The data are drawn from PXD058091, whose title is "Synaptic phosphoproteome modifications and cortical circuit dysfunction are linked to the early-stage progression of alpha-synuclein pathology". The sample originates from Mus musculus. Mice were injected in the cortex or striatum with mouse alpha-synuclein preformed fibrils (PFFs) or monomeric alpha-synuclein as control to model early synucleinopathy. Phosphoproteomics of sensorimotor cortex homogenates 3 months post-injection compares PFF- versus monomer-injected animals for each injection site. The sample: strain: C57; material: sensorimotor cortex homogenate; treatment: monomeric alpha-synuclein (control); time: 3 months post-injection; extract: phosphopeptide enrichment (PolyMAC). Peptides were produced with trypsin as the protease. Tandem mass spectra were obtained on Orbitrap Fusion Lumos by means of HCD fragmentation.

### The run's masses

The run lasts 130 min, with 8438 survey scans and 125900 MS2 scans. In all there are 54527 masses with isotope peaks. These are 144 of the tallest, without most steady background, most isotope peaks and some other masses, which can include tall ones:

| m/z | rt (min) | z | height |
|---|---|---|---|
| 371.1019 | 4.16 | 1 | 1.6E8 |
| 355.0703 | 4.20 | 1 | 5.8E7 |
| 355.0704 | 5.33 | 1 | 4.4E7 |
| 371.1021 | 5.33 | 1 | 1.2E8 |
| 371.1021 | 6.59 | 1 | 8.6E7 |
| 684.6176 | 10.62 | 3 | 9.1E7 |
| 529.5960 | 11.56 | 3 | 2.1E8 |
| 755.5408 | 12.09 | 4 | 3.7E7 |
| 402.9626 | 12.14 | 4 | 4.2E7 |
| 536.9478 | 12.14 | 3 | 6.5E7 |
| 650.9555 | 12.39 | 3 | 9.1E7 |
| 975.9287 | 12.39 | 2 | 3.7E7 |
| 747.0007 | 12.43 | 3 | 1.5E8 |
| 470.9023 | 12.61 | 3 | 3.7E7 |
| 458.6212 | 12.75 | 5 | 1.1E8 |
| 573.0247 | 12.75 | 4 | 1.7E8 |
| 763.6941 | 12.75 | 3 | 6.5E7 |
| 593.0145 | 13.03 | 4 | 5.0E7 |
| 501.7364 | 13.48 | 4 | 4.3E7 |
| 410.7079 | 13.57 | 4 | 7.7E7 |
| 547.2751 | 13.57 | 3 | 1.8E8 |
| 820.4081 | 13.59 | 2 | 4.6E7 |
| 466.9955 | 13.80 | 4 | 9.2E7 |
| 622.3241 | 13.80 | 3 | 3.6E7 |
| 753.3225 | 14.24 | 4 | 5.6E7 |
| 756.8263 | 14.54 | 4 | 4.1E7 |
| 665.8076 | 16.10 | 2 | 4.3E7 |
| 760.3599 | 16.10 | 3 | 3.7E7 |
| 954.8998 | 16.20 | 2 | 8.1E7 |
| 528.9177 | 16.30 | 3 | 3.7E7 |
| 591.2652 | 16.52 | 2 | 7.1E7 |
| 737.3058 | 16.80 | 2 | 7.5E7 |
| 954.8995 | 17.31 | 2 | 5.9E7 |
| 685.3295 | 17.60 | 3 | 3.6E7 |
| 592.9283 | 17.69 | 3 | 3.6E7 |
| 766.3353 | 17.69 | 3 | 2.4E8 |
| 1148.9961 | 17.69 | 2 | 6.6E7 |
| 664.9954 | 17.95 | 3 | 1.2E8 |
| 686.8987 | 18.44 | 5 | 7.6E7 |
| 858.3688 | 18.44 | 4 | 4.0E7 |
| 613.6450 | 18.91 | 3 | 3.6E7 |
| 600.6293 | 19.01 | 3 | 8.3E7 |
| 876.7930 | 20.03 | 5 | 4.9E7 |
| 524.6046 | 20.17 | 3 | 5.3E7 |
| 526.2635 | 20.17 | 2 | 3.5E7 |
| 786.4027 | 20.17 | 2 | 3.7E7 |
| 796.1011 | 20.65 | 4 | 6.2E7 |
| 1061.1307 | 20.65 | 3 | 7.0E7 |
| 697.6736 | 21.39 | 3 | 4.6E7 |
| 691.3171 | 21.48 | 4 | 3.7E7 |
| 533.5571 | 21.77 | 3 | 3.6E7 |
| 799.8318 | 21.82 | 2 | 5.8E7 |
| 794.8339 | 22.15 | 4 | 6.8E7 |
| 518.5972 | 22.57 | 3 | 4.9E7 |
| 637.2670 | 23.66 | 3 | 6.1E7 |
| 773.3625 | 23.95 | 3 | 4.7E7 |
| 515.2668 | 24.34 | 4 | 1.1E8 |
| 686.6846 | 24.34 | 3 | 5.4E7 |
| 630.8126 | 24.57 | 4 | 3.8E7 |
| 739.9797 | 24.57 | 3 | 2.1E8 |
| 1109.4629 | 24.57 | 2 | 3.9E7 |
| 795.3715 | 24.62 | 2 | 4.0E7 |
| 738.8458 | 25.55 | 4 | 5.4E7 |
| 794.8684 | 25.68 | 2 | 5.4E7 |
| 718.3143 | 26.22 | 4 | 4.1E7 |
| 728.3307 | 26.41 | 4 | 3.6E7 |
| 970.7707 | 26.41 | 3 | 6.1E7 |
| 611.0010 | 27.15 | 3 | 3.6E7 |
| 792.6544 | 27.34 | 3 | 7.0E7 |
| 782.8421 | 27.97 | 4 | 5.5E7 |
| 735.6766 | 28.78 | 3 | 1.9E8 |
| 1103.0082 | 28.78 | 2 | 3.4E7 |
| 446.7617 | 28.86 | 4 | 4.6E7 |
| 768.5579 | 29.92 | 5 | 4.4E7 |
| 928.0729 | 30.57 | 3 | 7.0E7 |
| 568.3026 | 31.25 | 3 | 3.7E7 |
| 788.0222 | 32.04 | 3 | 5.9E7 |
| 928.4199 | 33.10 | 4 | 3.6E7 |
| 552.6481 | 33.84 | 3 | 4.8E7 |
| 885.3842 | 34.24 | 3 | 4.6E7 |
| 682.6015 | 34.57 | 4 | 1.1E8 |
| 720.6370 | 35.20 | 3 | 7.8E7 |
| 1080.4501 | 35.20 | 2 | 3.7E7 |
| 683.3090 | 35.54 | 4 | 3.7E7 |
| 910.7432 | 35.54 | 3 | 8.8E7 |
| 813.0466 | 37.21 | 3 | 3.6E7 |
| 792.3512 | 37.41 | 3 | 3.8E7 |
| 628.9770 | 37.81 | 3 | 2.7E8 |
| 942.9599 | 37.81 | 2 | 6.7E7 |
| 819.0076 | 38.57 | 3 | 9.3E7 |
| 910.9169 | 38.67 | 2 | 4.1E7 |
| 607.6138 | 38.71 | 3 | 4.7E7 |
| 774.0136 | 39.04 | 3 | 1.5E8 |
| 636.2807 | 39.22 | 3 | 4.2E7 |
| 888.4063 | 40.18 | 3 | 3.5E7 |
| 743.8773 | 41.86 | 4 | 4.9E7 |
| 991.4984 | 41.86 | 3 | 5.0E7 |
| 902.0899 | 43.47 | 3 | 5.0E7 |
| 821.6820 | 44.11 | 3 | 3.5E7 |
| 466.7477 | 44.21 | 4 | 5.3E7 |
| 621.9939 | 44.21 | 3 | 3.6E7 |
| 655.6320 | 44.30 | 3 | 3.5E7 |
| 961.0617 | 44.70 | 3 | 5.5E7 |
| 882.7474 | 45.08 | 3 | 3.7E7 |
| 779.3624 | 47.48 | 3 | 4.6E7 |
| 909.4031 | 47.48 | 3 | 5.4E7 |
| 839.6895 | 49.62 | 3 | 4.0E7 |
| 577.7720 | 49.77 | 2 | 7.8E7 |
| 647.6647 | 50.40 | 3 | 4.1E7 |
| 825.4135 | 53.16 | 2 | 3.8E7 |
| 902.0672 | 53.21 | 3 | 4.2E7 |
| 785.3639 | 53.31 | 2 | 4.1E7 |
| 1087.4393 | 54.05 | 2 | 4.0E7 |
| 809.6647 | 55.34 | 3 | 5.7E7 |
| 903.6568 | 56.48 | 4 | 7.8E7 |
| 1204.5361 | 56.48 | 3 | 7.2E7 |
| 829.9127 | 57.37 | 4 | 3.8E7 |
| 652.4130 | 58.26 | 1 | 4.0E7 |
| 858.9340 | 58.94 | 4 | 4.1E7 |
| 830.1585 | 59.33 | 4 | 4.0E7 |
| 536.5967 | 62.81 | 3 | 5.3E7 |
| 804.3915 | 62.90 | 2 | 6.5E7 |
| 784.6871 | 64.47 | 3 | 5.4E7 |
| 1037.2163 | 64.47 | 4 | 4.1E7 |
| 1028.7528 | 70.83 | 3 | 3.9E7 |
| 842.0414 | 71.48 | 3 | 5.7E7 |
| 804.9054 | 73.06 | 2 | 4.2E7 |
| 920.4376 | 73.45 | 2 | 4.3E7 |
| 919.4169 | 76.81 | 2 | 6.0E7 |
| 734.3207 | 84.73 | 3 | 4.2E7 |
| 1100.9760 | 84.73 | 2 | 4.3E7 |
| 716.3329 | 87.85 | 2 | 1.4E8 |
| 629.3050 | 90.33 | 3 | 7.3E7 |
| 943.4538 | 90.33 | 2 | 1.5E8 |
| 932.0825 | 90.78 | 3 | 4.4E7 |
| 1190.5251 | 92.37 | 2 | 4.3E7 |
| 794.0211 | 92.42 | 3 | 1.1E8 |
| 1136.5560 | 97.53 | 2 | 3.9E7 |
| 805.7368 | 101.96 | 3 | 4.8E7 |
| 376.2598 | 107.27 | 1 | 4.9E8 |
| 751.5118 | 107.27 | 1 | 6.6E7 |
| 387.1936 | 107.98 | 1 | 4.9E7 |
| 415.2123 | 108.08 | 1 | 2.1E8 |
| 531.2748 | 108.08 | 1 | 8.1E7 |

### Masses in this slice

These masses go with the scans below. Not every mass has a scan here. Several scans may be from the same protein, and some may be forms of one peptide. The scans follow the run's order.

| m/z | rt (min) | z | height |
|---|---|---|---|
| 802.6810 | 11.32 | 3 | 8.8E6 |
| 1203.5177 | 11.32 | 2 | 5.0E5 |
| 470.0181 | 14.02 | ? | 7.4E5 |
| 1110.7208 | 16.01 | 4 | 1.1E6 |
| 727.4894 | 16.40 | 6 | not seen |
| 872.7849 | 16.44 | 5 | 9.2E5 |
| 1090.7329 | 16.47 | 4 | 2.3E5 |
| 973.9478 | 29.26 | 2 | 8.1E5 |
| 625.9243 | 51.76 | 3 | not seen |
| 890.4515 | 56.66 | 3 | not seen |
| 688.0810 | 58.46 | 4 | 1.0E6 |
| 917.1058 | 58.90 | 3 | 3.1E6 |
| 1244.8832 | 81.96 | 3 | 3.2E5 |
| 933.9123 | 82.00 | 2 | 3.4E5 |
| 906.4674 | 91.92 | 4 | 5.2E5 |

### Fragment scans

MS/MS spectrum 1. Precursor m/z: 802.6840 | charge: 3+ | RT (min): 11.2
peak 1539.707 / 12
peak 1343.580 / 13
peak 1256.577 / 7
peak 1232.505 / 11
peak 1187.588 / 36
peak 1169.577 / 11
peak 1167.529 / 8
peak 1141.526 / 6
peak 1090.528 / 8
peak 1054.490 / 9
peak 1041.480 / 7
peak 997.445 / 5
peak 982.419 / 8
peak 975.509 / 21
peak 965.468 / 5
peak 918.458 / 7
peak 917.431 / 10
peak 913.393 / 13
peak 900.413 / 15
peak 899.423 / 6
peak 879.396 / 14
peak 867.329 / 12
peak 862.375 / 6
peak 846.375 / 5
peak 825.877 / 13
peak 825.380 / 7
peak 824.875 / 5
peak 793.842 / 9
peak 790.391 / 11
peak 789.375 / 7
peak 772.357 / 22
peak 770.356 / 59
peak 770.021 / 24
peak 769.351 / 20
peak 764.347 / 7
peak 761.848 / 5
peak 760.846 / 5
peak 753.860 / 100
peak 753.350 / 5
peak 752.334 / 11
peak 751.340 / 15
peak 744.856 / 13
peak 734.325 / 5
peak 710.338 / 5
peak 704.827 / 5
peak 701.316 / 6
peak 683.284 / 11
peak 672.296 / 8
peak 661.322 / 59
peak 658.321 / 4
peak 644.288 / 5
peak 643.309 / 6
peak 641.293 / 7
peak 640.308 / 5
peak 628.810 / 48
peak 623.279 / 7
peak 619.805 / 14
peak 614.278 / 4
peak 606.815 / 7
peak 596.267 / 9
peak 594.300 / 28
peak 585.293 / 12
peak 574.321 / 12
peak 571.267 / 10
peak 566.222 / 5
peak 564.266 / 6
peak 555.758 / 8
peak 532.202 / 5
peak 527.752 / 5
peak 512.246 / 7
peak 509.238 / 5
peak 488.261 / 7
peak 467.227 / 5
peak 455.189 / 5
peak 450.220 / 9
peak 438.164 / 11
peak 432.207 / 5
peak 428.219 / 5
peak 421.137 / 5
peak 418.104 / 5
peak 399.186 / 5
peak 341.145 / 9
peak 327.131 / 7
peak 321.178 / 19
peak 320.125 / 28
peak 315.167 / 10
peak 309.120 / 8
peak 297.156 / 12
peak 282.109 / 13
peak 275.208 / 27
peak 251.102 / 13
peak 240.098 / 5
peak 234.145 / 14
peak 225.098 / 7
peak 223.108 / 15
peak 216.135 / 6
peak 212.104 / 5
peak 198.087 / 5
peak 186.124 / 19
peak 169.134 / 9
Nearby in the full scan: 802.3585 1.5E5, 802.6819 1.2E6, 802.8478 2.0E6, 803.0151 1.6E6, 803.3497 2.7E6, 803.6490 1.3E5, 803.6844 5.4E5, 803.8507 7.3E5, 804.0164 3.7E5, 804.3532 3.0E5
Ranked matches:
#1 GKES[Phospho]QEQPVSDSHQQPNESSK 99%
Source protein: SPARC-like protein 1 (Sparcl1, P70663)
Explained peaks: {"770.356": "y14 2+", "661.322": "y6", "770.021": "precursor-H3PO4 3+", "772.357": "y7-NH3", "769.351": "b7-H3PO4", "186.124": "b2", "321.178": "y3", "900.413": "y8-NH3", "234.145": "y2", "825.877": "y15-NH3 2+", "1343.580": "y12", "297.156": "b3-H2O", "1539.707": "y14", "867.329": "b7", "315.167": "b3", "571.267": "y10 2+", "917.431": "y8", "341.145": "int. PNE", "1054.490": "y9", "450.220": "y4", "672.296": "y12 2+", "1167.529": "b11-H3PO4", "825.380": "y15-H2O 2+", "641.293": "b6-H3PO4", "623.279": "int. PVSDSH", "789.375": "y7", "512.246": "b5-H3PO4", "1141.526": "y10", "899.423": "y8-H2O", "643.309": "y6-H2O", "564.266": "y5", "216.135": "y2-H2O", "761.848": "y14-NH3 2+", "965.468": "b9-H3PO4", "399.186": "int. PVSD", "432.207": "y4-H2O", "997.445": "y18-H3PO4 2+", "644.288": "y6-NH3", "527.752": "y9 2+"}

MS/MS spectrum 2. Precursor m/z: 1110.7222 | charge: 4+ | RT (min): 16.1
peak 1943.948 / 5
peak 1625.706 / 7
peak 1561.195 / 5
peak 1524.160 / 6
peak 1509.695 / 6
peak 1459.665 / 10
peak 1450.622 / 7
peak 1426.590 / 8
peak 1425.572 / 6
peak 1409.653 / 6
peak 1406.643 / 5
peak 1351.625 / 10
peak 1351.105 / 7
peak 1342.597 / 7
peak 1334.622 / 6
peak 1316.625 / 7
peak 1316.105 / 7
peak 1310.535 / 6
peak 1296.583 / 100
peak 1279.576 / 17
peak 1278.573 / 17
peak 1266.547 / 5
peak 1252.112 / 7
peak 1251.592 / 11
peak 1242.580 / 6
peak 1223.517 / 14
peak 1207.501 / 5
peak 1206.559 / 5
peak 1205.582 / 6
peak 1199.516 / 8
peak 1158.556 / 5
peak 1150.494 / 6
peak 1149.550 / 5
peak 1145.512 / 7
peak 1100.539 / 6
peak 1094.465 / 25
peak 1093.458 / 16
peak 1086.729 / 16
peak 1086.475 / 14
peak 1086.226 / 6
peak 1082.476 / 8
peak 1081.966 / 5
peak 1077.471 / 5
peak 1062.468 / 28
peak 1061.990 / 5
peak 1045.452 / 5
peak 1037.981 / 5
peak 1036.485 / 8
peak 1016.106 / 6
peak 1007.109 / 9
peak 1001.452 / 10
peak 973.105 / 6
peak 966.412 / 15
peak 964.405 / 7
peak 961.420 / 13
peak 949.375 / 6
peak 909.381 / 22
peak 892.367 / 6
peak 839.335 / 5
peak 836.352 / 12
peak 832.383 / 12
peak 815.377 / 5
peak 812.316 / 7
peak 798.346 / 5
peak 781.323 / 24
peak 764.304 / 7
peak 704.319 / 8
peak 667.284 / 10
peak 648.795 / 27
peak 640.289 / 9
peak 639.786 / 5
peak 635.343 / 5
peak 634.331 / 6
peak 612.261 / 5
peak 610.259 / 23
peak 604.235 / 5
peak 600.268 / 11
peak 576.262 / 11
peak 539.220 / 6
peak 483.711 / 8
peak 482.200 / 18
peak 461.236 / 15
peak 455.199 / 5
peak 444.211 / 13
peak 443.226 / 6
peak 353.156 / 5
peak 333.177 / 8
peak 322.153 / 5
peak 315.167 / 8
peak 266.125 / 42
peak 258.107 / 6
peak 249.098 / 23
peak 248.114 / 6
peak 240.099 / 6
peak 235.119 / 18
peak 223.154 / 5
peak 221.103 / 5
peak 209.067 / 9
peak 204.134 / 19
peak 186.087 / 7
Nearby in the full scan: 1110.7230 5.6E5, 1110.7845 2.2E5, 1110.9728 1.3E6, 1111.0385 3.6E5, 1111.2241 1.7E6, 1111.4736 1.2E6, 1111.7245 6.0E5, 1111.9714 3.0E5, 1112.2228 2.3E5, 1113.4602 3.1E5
Ranked matches:
#1 HQSEQGNQGQESDSEAEGEDKAAGS[Phospho]KEHIPHTEQQDQEGK 75%
#2 HQSEQGNQGQESDS[Phospho]EAEGEDKAAGSKEHIPHTEQQDQEGK 20%
Source protein: SPARC-like protein 1 (Sparcl1, P70663)
Explained peaks, taking the likeliest candidate: {"1296.583": "y11", "266.125": "b2", "1062.468": "y9", "648.795": "y11 2+", "1094.465": "b10", "781.323": "b7", "249.098": "b2-NH3", "610.259": "b5", "909.381": "b8", "204.134": "y2", "235.119": "int. PH", "482.200": "b4", "1279.576": "y11-NH3", "1278.573": "y11-H2O", "1086.729": "precursor-H3PO4 4+ M+2", "966.412": "b9", "461.236": "y4", "1086.475": "precursor-H3PO4 4+ M+1", "1223.517": "b11", "444.211": "y4-NH3", "961.420": "y8", "832.383": "y7", "576.262": "y5", "600.268": "y10 2+", "667.284": "b6", "640.289": "y11-NH3 2+", "483.711": "b9 2+", "1199.516": "y10", "333.177": "y3", "1036.485": "y19-H3PO4 2+", "315.167": "y3-H2O", "704.319": "y6", "186.087": "int. QG", "1351.105": "y25-H3PO4 2+", "764.304": "b7-NH3", "812.316": "b15-H2O 2+", "248.114": "b2-H2O", "892.367": "b8-NH3", "949.375": "b9-NH3", "1100.539": "y20-H3PO4 2+", "1425.572": "b13", "258.107": "int. EQ", "240.099": "int. EQ-H2O", "1086.226": "precursor-H3PO4 4+", "443.226": "y4-H2O", "1409.653": "y12", "539.220": "b10-NH3 2+", "1310.535": "b12", "1045.452": "y9-NH3", "639.786": "y11-H2O 2+", "612.261": "b11 2+", "1149.550": "y20 2+", "353.156": "b3", "455.199": "b8 2+"}

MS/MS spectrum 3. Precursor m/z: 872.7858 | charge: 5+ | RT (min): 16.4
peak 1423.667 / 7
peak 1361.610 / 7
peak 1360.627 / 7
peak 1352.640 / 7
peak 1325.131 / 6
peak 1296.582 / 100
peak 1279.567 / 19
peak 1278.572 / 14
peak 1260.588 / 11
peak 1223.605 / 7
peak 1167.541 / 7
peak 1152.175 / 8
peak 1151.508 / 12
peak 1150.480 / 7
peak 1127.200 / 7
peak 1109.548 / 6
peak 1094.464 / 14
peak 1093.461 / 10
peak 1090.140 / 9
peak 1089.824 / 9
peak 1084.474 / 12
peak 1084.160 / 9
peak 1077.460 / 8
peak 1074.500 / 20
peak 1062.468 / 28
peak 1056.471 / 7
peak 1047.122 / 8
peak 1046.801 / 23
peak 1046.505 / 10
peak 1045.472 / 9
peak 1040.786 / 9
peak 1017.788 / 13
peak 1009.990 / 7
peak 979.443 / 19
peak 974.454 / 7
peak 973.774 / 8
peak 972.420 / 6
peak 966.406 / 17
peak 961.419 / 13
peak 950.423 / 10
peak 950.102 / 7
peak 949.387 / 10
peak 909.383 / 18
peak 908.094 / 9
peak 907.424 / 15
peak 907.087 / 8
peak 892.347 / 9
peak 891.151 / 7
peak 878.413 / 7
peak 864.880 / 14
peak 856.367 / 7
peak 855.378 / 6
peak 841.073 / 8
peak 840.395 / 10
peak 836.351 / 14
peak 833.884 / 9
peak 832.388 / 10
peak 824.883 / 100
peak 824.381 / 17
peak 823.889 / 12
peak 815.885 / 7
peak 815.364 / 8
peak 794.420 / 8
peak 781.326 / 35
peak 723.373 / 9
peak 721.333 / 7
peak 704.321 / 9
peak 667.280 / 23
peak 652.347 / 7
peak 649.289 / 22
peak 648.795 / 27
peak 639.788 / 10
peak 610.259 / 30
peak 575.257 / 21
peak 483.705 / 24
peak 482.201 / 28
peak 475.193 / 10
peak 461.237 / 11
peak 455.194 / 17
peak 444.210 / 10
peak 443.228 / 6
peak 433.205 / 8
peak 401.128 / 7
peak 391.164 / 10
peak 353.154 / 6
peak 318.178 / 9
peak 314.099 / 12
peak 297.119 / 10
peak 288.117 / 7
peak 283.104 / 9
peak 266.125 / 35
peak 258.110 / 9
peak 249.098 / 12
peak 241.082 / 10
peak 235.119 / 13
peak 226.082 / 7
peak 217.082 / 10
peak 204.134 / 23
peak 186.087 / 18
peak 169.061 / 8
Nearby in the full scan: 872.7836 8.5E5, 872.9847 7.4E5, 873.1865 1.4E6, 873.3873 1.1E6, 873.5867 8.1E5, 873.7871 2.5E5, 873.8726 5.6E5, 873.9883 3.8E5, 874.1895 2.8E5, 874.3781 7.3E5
Ranked matches:
#1 HQSEQGNQGQESDSEAEGEDKAAGSKEHIPHTEQQDQEGK 99%
Source protein: SPARC-like protein 1 (Sparcl1, P70663)
Explained peaks: {"1296.582": "y11", "781.326": "b7", "266.125": "b2", "610.259": "b5", "482.201": "b4", "1062.468": "y9", "648.795": "y11 2+", "483.705": "b9 2+", "667.280": "b6", "204.134": "y2", "1279.567": "y11-NH3", "186.087": "int. QG", "909.383": "b8", "455.194": "b8 2+", "966.406": "b9", "907.424": "y25 3+ M+1", "1094.464": "b10", "1278.572": "y11-H2O", "961.419": "y8", "235.119": "int. PH", "249.098": "b2-NH3", "461.237": "y4", "297.119": "b5-NH3 2+", "949.387": "b9-NH3", "639.788": "y11-H2O 2+", "444.210": "y4-NH3", "475.193": "b9-NH3 2+", "217.082": "int. SE", "832.388": "y7", "391.164": "b7 2+", "840.395": "y23 3+", "704.321": "y6", "258.110": "int. EQ", "892.347": "b8-NH3", "907.087": "y25 3+", "815.364": "y7-NH3", "950.102": "y26 3+", "974.454": "y17 2+", "288.117": "int. SEA", "1009.990": "y18 2+", "353.154": "b3", "1109.548": "y20 2+", "443.228": "y4-H2O"}

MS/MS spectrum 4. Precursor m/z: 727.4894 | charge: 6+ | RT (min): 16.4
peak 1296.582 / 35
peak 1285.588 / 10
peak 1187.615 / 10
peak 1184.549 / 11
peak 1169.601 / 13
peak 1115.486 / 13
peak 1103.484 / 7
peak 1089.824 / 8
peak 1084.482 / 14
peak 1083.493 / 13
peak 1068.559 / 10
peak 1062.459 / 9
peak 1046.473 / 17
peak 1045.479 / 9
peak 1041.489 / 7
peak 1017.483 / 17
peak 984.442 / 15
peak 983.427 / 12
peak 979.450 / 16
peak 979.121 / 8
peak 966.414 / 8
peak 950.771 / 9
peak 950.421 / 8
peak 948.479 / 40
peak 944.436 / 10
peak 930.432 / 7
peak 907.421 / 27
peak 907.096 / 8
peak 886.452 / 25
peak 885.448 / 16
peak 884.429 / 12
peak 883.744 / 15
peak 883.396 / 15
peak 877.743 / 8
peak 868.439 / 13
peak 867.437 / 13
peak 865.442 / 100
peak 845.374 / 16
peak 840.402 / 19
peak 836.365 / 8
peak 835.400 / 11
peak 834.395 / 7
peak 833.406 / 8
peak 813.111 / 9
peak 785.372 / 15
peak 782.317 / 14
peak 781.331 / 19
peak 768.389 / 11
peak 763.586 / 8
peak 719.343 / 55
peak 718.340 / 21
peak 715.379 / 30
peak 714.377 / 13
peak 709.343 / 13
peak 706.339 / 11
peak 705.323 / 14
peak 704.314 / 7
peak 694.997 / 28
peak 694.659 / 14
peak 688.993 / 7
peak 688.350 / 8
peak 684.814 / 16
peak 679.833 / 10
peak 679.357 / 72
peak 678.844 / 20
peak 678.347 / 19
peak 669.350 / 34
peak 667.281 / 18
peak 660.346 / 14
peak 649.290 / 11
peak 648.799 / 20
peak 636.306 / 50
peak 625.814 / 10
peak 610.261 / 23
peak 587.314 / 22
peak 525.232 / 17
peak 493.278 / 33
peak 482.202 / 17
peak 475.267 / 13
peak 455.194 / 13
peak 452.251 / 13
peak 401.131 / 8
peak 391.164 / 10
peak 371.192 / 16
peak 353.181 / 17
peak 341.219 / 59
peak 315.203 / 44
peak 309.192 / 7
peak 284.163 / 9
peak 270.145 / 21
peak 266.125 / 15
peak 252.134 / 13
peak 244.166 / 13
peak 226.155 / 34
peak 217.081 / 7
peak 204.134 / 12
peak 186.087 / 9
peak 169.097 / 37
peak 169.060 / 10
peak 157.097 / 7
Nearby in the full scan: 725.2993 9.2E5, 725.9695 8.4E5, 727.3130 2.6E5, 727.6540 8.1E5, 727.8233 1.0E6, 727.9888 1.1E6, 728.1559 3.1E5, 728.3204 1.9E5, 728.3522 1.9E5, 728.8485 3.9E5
Same neutral mass as scan 3, in a different charge state and at about the same time. Recurring here: that scan's b9, y2, y6, y9, y11, y11 2+, y23 3+ and y25 3+.
Ranked matches:
#1 HQSEQGNQGQESDSEAEGEDKAAGSKEHIPHTEQQDQEGK 90%
Source protein: SPARC-like protein 1 (Sparcl1, P70663)
Explained peaks: {"1296.582": "y11", "610.261": "b5", "648.799": "y11 2+", "781.331": "b7", "840.402": "y23 3+", "667.281": "b6", "482.202": "b4", "1046.473": "y29 3+", "979.450": "y27 3+ M+1", "266.125": "b2", "883.396": "y24 3+", "705.323": "y12 2+", "455.194": "b8 2+", "204.134": "y2", "391.164": "b7 2+", "1062.459": "y9", "1045.479": "y19 2+", "907.096": "y25 3+", "979.121": "y27 3+", "966.414": "b9", "704.314": "y6"}

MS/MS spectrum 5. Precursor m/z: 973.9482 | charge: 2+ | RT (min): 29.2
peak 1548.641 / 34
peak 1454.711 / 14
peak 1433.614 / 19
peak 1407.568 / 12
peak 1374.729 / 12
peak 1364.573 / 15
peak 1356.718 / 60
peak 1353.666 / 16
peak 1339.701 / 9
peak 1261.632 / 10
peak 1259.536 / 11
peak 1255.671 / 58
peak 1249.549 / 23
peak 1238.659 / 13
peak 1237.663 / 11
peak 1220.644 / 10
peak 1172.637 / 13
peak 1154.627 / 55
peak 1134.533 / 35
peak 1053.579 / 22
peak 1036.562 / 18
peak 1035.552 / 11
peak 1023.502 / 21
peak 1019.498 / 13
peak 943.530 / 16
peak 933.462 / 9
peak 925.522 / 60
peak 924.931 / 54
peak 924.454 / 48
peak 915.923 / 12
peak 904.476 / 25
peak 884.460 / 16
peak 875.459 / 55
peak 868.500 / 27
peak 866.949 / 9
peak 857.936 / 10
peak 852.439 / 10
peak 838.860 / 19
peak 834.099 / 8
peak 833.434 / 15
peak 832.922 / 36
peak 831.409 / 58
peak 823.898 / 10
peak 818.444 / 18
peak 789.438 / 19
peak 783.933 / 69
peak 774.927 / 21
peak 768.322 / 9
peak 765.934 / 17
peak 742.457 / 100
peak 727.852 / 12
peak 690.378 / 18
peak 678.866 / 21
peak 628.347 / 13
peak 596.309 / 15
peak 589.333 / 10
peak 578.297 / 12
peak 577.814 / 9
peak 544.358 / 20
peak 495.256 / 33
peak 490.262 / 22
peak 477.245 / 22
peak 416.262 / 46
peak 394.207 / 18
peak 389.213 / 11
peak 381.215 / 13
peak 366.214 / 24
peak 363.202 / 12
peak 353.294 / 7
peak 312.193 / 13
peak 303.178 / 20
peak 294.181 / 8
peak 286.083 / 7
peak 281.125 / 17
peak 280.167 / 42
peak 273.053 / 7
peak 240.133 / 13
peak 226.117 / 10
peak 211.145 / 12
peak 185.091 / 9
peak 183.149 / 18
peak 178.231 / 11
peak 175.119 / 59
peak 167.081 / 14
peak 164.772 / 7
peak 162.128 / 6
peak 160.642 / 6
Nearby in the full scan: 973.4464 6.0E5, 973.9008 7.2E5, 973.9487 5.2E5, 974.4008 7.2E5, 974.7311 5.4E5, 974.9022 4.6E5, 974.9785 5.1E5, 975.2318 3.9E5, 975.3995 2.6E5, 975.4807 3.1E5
Ranked matches:
#1 GGS[Phospho]PLTTTQGGS[Phospho]PTKLQR via the M+1 peak 99%
Source protein: Catenin delta-2 (Ctnnd2, O35927)
Explained peaks: {"742.457": "y6", "783.933": "y15-H3PO4 2+", "925.522": "y9-H3PO4", "1356.718": "y13-H3PO4", "175.119": "y1", "1255.671": "y12-H3PO4", "1154.627": "y11-H3PO4", "924.454": "precursor-H3PO4 2+", "416.262": "y3", "832.922": "y15 2+", "1134.533": "y10-NH3", "495.256": "b6-H3PO4", "868.500": "y8-H3PO4", "1053.579": "y10-H3PO4", "678.866": "y13-H3PO4 2+", "1023.502": "y9", "303.178": "y2", "544.358": "y4", "394.207": "b5-H3PO4", "183.149": "int. PL-CO", "281.125": "b4-H3PO4", "1353.666": "y12", "596.309": "b7-H3PO4", "1454.711": "y13", "628.347": "y12-H3PO4 2+", "312.193": "int. PLT", "727.852": "y13 2+", "211.145": "int. PL", "577.814": "y11-H3PO4 2+", "294.181": "int. PLT-H2O"}

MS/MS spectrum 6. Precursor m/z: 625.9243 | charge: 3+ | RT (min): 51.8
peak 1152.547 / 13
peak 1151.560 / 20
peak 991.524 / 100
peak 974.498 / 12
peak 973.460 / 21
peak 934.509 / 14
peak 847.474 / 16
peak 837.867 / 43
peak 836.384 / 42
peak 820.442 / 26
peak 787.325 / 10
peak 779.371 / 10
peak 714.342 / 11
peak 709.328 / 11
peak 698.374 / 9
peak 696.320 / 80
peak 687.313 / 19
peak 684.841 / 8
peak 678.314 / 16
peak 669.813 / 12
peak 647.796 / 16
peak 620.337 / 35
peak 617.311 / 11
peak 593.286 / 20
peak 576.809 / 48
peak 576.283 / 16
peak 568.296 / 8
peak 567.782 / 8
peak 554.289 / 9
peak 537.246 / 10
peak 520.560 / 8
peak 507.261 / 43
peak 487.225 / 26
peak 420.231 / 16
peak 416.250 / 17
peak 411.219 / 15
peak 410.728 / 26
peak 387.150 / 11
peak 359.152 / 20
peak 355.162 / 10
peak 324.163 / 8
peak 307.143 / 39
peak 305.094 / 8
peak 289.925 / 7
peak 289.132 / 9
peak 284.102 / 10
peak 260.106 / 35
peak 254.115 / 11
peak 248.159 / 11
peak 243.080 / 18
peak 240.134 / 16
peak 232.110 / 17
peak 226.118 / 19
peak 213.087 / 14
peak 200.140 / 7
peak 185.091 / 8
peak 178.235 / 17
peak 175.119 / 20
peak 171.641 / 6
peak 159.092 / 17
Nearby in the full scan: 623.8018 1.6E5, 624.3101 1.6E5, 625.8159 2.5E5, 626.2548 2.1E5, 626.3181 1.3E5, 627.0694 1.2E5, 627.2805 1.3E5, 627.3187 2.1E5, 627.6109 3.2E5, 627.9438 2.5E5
Ranked matches:
#1 MS[Phospho]WPSSFHGTGTGGGSSR 85%
Source protein: 3',5'-cyclic-AMP phosphodiesterase 4A (Pde4a, O89084)
Explained peaks: {"696.320": "y15 2+", "836.384": "y10", "487.225": "y11 2+", "973.460": "y11", "175.119": "y1", "687.313": "y15-H2O 2+", "159.092": "immonium W", "647.796": "y14 2+", "678.314": "y8", "387.150": "b3-H3PO4", "779.371": "y9"}
Likely co-fragmented peptide: VC[Carbamidomethyl]GSNLLSIC[Carbamidomethyl]K (2+, m/z 625.82): b2 260.106, y2 307.143, y4 507.261, y7 847.474, y8 934.509, y9 991.524, y10 1151.560

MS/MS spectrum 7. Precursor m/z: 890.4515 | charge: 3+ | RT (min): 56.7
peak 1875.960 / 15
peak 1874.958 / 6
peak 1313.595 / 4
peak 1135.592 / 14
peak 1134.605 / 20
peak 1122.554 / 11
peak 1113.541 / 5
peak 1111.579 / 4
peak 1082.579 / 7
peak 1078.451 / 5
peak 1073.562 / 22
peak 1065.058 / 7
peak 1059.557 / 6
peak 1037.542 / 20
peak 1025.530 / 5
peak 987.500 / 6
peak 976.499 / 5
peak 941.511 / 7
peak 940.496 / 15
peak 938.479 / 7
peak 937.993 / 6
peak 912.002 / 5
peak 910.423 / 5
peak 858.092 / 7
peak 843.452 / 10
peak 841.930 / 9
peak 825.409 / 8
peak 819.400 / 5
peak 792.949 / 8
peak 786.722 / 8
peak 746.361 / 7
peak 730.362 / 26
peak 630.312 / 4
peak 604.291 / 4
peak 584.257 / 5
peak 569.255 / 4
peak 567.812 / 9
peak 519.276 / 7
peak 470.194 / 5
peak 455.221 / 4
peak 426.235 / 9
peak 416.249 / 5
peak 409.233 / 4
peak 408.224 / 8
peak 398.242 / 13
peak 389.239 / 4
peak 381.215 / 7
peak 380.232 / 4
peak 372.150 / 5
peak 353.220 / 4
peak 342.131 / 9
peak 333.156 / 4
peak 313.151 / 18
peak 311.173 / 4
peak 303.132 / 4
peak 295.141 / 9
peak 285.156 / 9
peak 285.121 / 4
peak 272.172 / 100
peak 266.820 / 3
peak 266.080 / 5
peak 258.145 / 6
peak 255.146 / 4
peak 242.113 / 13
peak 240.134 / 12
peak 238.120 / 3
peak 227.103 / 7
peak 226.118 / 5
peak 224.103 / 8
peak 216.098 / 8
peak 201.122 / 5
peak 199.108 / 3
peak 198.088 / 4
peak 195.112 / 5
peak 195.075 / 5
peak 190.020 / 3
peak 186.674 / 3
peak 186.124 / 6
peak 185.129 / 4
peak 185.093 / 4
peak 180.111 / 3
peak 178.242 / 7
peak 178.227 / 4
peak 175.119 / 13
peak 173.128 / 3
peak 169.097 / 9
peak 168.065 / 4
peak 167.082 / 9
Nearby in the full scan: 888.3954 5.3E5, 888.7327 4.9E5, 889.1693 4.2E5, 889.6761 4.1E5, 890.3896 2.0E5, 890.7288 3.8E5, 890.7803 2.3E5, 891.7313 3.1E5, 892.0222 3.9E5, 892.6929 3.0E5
Ranked matches:
#1 SGPALPPEGTLARSPSIDS[Phospho]IQKDPR 50%
#2 SGPALPPEGTLARS[Phospho]PSIDSIQKDPR 25%
#3 SGPALPPEGTLARSPS[Phospho]IDSIQKDPR 10%
Source protein: Catenin delta-2 (Ctnnd2, O35927)
Explained peaks, taking the likeliest candidate: {"272.172": "y2", "1073.562": "b12-H2O", "313.151": "b4", "175.119": "y1", "242.113": "b3", "398.242": "a5", "1122.554": "y20 2+", "285.156": "a4", "426.235": "b5", "295.141": "b4-H2O", "408.224": "b5-H2O", "224.103": "b3-H2O", "825.409": "y14 2+", "226.118": "int. GPA", "1113.541": "y20-H2O 2+", "255.146": "y2-NH3"}

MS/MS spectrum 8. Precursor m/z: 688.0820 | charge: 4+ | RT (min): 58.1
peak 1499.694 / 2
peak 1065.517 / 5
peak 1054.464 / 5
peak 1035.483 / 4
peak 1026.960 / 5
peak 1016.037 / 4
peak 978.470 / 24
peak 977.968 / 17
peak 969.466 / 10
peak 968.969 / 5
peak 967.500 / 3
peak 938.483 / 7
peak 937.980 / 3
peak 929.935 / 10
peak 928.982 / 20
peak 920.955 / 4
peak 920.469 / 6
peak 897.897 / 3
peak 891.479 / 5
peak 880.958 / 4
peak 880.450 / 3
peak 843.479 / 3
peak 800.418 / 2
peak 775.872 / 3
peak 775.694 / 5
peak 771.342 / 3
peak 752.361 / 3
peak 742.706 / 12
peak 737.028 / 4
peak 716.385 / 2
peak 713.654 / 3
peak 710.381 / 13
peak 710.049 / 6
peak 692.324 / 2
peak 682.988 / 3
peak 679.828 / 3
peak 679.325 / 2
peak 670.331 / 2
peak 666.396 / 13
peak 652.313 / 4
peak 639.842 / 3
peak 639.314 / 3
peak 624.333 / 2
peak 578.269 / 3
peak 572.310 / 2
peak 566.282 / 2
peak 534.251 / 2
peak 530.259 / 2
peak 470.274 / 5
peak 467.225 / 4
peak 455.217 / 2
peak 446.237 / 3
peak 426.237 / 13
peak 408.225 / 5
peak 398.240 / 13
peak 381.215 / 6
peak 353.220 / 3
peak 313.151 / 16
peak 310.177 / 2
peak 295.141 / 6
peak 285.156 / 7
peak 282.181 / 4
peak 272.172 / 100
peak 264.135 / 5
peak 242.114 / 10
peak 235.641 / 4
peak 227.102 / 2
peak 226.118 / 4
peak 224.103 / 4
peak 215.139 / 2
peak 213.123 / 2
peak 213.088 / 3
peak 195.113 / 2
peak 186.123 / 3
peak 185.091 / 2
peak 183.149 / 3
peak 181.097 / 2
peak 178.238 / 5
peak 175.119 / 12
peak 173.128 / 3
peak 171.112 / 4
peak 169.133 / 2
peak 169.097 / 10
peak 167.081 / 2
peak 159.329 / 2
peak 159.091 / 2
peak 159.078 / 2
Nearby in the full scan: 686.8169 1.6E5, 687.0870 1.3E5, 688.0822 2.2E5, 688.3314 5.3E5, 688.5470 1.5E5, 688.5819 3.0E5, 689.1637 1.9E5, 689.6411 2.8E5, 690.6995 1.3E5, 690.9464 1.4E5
Ranked matches:
#1 SGPALPPEGTLARS[Phospho]PS[Phospho]IDSIQKDPR 50%
#2 SGPALPPEGT[Phospho]LARS[Phospho]PSIDSIQKDPR 20%
#3 SGPALPPEGTLARS[Phospho]PSIDS[Phospho]IQKDPR 5%
#4 SGPALPPEGT[Phospho]LARSPS[Phospho]IDSIQKDPR 5%
Source protein: Catenin delta-2 (Ctnnd2, O35927)
Explained peaks, taking the likeliest candidate: {"272.172": "y2", "313.151": "b4", "398.240": "a5", "426.237": "b5", "175.119": "y1", "242.114": "b3", "285.156": "a4", "295.141": "b4-H2O", "408.225": "b5-H2O", "282.181": "int. PAL", "226.118": "int. GPA", "224.103": "b3-H2O", "843.479": "y7", "624.333": "b13 2+"}

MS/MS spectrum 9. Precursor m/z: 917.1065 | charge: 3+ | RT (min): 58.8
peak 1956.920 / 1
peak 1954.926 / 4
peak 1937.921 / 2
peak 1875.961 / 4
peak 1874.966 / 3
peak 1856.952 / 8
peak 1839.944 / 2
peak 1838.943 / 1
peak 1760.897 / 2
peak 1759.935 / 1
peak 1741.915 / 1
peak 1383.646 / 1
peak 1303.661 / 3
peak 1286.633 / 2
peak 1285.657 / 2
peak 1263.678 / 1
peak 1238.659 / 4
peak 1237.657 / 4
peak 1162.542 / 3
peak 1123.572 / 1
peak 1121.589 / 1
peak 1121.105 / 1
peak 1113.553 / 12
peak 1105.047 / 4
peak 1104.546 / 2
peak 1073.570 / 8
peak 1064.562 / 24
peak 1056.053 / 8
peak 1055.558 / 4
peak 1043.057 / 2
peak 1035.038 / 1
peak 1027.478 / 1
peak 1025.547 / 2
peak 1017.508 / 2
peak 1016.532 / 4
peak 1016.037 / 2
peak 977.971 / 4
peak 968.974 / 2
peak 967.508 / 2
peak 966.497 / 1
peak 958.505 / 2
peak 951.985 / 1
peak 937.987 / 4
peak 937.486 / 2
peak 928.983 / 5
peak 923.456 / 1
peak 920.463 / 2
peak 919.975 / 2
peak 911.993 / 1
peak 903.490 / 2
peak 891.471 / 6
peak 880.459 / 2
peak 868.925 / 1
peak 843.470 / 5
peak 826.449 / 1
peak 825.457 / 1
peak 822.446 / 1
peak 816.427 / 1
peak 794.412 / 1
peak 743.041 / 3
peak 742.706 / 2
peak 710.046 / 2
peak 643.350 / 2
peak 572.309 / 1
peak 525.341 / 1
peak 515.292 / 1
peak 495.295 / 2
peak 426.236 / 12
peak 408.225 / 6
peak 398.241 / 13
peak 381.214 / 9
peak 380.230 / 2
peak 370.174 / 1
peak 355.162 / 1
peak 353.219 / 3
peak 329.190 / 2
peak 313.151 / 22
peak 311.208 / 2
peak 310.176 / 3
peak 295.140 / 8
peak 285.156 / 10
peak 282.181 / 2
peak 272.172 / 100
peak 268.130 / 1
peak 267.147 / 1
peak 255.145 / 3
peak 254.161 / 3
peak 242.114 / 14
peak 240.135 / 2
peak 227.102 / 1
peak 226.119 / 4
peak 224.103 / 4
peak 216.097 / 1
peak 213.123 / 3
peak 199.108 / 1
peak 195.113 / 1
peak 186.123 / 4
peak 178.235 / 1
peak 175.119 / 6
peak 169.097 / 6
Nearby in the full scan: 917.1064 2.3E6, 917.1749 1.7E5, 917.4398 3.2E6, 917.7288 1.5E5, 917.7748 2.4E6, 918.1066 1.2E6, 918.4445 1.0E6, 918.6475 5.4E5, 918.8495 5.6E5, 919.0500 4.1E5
Ranked matches:
#1 SGPALPPEGTLARS[Phospho]PS[Phospho]IDSIQKDPR 70%
#2 SGPALPPEGT[Phospho]LARS[Phospho]PSIDSIQKDPR 20%
#3 SGPALPPEGT[Phospho]LARSPS[Phospho]IDSIQKDPR 10%
Source protein: Catenin delta-2 (Ctnnd2, O35927)
Explained peaks, taking the likeliest candidate: {"272.172": "y2", "313.151": "b4", "242.114": "b3", "398.241": "a5", "1113.553": "y20-H3PO4 2+", "426.236": "b5", "285.156": "a4", "295.140": "b4-H2O", "1073.570": "b12-H2O", "175.119": "y1", "169.097": "int. PA", "408.225": "b5-H2O", "843.470": "y7", "224.103": "b3-H2O", "1238.659": "y11-H3PO4 M+1", "226.119": "int. GPA", "1237.657": "y11-H3PO4", "1162.542": "y20 2+", "254.161": "y2-H2O", "255.145": "y2-NH3", "958.505": "y8", "282.181": "int. PAL", "643.350": "y5", "195.113": "int. PP", "825.457": "y7-H2O", "515.292": "y4", "923.456": "y16-H3PO4 2+", "951.985": "y17-H3PO4 2+", "826.449": "y7-NH3", "370.174": "y3-NH3", "199.108": "int. PE-CO", "227.102": "int. PE"}

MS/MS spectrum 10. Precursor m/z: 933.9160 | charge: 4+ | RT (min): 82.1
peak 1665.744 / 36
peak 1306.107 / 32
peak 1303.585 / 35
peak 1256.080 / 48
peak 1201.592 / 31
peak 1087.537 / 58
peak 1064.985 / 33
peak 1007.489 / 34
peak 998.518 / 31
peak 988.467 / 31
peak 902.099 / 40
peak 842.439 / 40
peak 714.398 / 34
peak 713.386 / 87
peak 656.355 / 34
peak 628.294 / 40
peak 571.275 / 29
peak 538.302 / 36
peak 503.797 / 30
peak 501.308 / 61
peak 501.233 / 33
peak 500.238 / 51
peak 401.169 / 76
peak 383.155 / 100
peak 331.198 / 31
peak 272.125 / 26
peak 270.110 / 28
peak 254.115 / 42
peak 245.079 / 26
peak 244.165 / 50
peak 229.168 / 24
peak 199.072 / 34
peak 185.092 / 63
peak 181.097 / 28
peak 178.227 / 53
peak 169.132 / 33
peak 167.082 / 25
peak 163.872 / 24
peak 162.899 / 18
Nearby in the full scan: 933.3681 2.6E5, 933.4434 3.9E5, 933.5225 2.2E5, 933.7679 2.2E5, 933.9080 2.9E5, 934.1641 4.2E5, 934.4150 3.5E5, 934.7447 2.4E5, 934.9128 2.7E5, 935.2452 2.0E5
Ranked matches:
#1 [Acetyl]-AASEVAGLGAGTPS[Phospho]PSESSALC[Carbamidomethyl]ASKSDES[Phospho]LPDGLSPK 10%
#2 [Acetyl]-AASEVAGLGAGTPS[Phospho]PSESS[Phospho]ALC[Carbamidomethyl]ASKSDESLPDGLSPK 10%
#3 [Acetyl]-AASEVAGLGAGTPS[Phospho]PSESSALC[Carbamidomethyl]ASKS[Phospho]DESLPDGLSPK 10%
#4 [Acetyl]-AASEVAGLGAGT[Phospho]PSPSESSALC[Carbamidomethyl]ASKSDES[Phospho]LPDGLSPK 5%
Source protein: RING finger protein 214 (Rnf214, Q8BFU3), if the peptide is right
Explained peaks, taking the likeliest candidate: {"383.155": "b4-H2O", "713.386": "y7", "401.169": "b4", "185.092": "b2", "501.308": "y5", "500.238": "b5", "244.165": "y2", "254.115": "b3-H2O", "628.294": "b7", "1064.985": "y20 2+", "331.198": "y3", "571.275": "b6", "270.110": "int. PDG", "245.079": "int. DE", "272.125": "b3", "167.082": "b2-H2O"}

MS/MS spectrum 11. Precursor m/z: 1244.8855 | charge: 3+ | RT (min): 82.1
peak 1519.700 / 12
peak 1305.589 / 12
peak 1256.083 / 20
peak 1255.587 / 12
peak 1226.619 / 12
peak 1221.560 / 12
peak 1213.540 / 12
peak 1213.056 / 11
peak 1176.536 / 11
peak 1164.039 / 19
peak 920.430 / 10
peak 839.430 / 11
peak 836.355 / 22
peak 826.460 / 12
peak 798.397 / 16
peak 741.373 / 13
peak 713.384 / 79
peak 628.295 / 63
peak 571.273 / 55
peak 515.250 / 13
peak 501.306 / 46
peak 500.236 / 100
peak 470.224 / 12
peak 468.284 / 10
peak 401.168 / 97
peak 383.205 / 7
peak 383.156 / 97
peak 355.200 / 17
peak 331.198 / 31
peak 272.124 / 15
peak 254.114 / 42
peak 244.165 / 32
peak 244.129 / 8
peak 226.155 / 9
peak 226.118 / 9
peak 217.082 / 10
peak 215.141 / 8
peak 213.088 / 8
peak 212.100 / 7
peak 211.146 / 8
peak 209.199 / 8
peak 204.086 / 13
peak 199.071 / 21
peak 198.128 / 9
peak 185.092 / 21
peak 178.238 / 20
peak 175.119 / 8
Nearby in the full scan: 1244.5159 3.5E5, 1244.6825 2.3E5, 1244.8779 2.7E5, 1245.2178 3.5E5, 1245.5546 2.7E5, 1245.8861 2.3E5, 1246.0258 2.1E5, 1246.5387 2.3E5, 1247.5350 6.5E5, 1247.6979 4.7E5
Ranked matches:
#1 [Acetyl]-AASEVAGLGAGT[Phospho]PSPSESSALC[Carbamidomethyl]ASKSDES[Phospho]LPDGLSPK 15%
#2 [Acetyl]-AASEVAGLGAGTPS[Phospho]PSESSALC[Carbamidomethyl]ASKSDES[Phospho]LPDGLSPK 10%
#3 [Acetyl]-AASEVAGLGAGT[Phospho]PSPSESSALC[Carbamidomethyl]ASKS[Phospho]DESLPDGLSPK 5%
#4 [Acetyl]-AASEVAGLGAGTPS[Phospho]PSESSALC[Carbamidomethyl]ASKS[Phospho]DESLPDGLSPK 5%
Source protein: RING finger protein 214 (Rnf214, Q8BFU3), if the peptide is right
Explained peaks, taking the likeliest candidate: {"500.236": "b5", "383.156": "b4-H2O", "401.168": "b4", "713.384": "y7", "628.295": "b7", "571.273": "b6", "501.306": "y5", "254.114": "b3-H2O", "244.165": "y2", "331.198": "y3", "199.071": "int. SE-H2O", "185.092": "b2", "355.200": "int. GLSP", "798.397": "b9", "272.124": "b3", "741.373": "b8", "470.224": "int. PDGLS", "826.460": "y8", "217.082": "int. SE", "226.155": "y2-H2O", "211.146": "int. LP", "213.088": "int. PD", "244.129": "a3"}

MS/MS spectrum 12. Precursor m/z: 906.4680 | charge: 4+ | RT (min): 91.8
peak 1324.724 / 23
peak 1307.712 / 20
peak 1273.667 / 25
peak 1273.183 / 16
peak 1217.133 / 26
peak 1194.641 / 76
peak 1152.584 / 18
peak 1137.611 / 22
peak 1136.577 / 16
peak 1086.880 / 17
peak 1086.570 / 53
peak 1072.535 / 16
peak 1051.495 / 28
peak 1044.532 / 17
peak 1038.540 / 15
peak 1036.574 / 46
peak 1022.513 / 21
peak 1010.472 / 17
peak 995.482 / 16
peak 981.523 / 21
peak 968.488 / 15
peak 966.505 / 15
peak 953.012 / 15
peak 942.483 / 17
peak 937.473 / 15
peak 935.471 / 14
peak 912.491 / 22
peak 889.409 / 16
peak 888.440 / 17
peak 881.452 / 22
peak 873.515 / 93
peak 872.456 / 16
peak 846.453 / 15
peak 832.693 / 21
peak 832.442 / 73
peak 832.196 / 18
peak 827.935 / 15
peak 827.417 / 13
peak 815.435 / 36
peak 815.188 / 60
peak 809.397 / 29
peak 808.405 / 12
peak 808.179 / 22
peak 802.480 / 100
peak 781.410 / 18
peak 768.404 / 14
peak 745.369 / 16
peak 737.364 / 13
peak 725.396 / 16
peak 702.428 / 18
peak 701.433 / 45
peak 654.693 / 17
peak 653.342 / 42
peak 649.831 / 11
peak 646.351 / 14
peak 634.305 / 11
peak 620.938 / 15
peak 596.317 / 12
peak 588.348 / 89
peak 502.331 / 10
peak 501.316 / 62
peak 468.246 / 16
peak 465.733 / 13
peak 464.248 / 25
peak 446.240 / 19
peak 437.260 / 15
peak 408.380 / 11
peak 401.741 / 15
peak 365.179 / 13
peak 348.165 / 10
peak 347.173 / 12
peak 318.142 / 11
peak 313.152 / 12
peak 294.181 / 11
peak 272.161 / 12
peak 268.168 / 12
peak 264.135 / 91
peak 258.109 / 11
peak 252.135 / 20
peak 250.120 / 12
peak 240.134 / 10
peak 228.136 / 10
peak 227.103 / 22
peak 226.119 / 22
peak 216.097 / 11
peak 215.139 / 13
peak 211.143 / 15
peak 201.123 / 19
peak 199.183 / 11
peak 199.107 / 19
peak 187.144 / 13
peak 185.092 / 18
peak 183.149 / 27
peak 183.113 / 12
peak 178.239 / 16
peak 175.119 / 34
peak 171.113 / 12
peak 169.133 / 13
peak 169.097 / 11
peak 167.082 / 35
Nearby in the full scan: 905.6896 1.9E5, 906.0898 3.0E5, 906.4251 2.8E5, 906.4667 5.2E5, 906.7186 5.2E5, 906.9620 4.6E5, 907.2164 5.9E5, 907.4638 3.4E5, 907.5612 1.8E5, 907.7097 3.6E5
Ranked matches:
#1 VTS[Phospho]PPTVQSTISSSPIHQLSSTIGTYATLSPTKR 50%
#2 VTSPPT[Phospho]VQSTISSSPIHQLSSTIGTYATLSPTKR 15%
#3 VTSPPTVQS[Phospho]TISSSPIHQLSSTIGTYATLSPTKR 10%
Source protein: Catenin delta-2 (Ctnnd2, O35927), if the peptide is right
Explained peaks, taking the likeliest candidate: {"802.480": "y7", "873.515": "y8", "588.348": "y5", "1194.641": "y11", "501.316": "y4", "1036.574": "y9", "701.433": "y6", "175.119": "y1", "464.248": "b5-H3PO4", "1137.611": "y10", "912.491": "y17 2+", "1307.712": "y12", "201.123": "b2", "1273.183": "y24 2+", "437.260": "y8 2+", "401.741": "y7 2+", "272.161": "int. TIG", "268.168": "y7 3+", "183.113": "b2-H2O"}

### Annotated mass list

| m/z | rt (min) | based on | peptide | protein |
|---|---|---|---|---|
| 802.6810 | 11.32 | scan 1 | GKES[Phospho]QEQPVSDSHQQPNESSK | Sparcl1 |
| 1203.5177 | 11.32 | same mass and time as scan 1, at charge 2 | GKES[Phospho]QEQPVSDSHQQPNESSK | Sparcl1 |
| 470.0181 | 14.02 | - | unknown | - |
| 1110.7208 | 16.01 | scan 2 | HQSEQGNQGQESDSEAEGEDKAAGS[Phospho]KEHIPHTEQQDQEGK (site uncertain) | Sparcl1 |
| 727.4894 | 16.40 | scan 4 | HQSEQGNQGQESDSEAEGEDKAAGSKEHIPHTEQQDQEGK | Sparcl1 |
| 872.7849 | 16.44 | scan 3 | HQSEQGNQGQESDSEAEGEDKAAGSKEHIPHTEQQDQEGK | Sparcl1 |
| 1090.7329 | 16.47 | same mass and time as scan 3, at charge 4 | HQSEQGNQGQESDSEAEGEDKAAGSKEHIPHTEQQDQEGK | Sparcl1 |
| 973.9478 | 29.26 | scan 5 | GGS[Phospho]PLTTTQGGS[Phospho]PTKLQR via the M+1 peak | Ctnnd2 |
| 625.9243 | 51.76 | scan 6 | MS[Phospho]WPSSFHGTGTGGGSSR | Pde4a |
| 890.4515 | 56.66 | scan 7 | SGPALPPEGTLARSPSIDS[Phospho]IQKDPR (site uncertain) | Ctnnd2 |
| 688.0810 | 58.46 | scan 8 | SGPALPPEGTLARS[Phospho]PS[Phospho]IDSIQKDPR (site uncertain) | Ctnnd2 |
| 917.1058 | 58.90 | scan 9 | SGPALPPEGTLARS[Phospho]PS[Phospho]IDSIQKDPR (site uncertain) | Ctnnd2 |
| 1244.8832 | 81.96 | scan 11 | [Acetyl]-AASEVAGLGAGT[Phospho]PSPSESSALC[Carbamidomethyl]ASKSDES[Phospho]LPDGLSPK (only a guess) | Rnf214, if the peptide is right |
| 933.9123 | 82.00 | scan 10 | [Acetyl]-AASEVAGLGAGTPS[Phospho]PSESSALC[Carbamidomethyl]ASKSDES[Phospho]LPDGLSPK (only a guess) | Rnf214, if the peptide is right |
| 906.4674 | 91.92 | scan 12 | VTS[Phospho]PPTVQSTISSSPIHQLSSTIGTYATLSPTKR (uncertain) | Ctnnd2, if the peptide is right |

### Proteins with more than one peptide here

- Scans 1, 2, 3 and 4: 2 peptides of SPARC-like protein 1 (Sparcl1, P70663). These scans cover residues 152-172 and 259-298 of its 650 residues.
- Scans 5, 7, 8 and 9: 2 peptides of Catenin delta-2 (Ctnnd2, O35927). These scans cover residues 262-279 and 516-540 of its 1247 residues. Scan 12 may belong here too.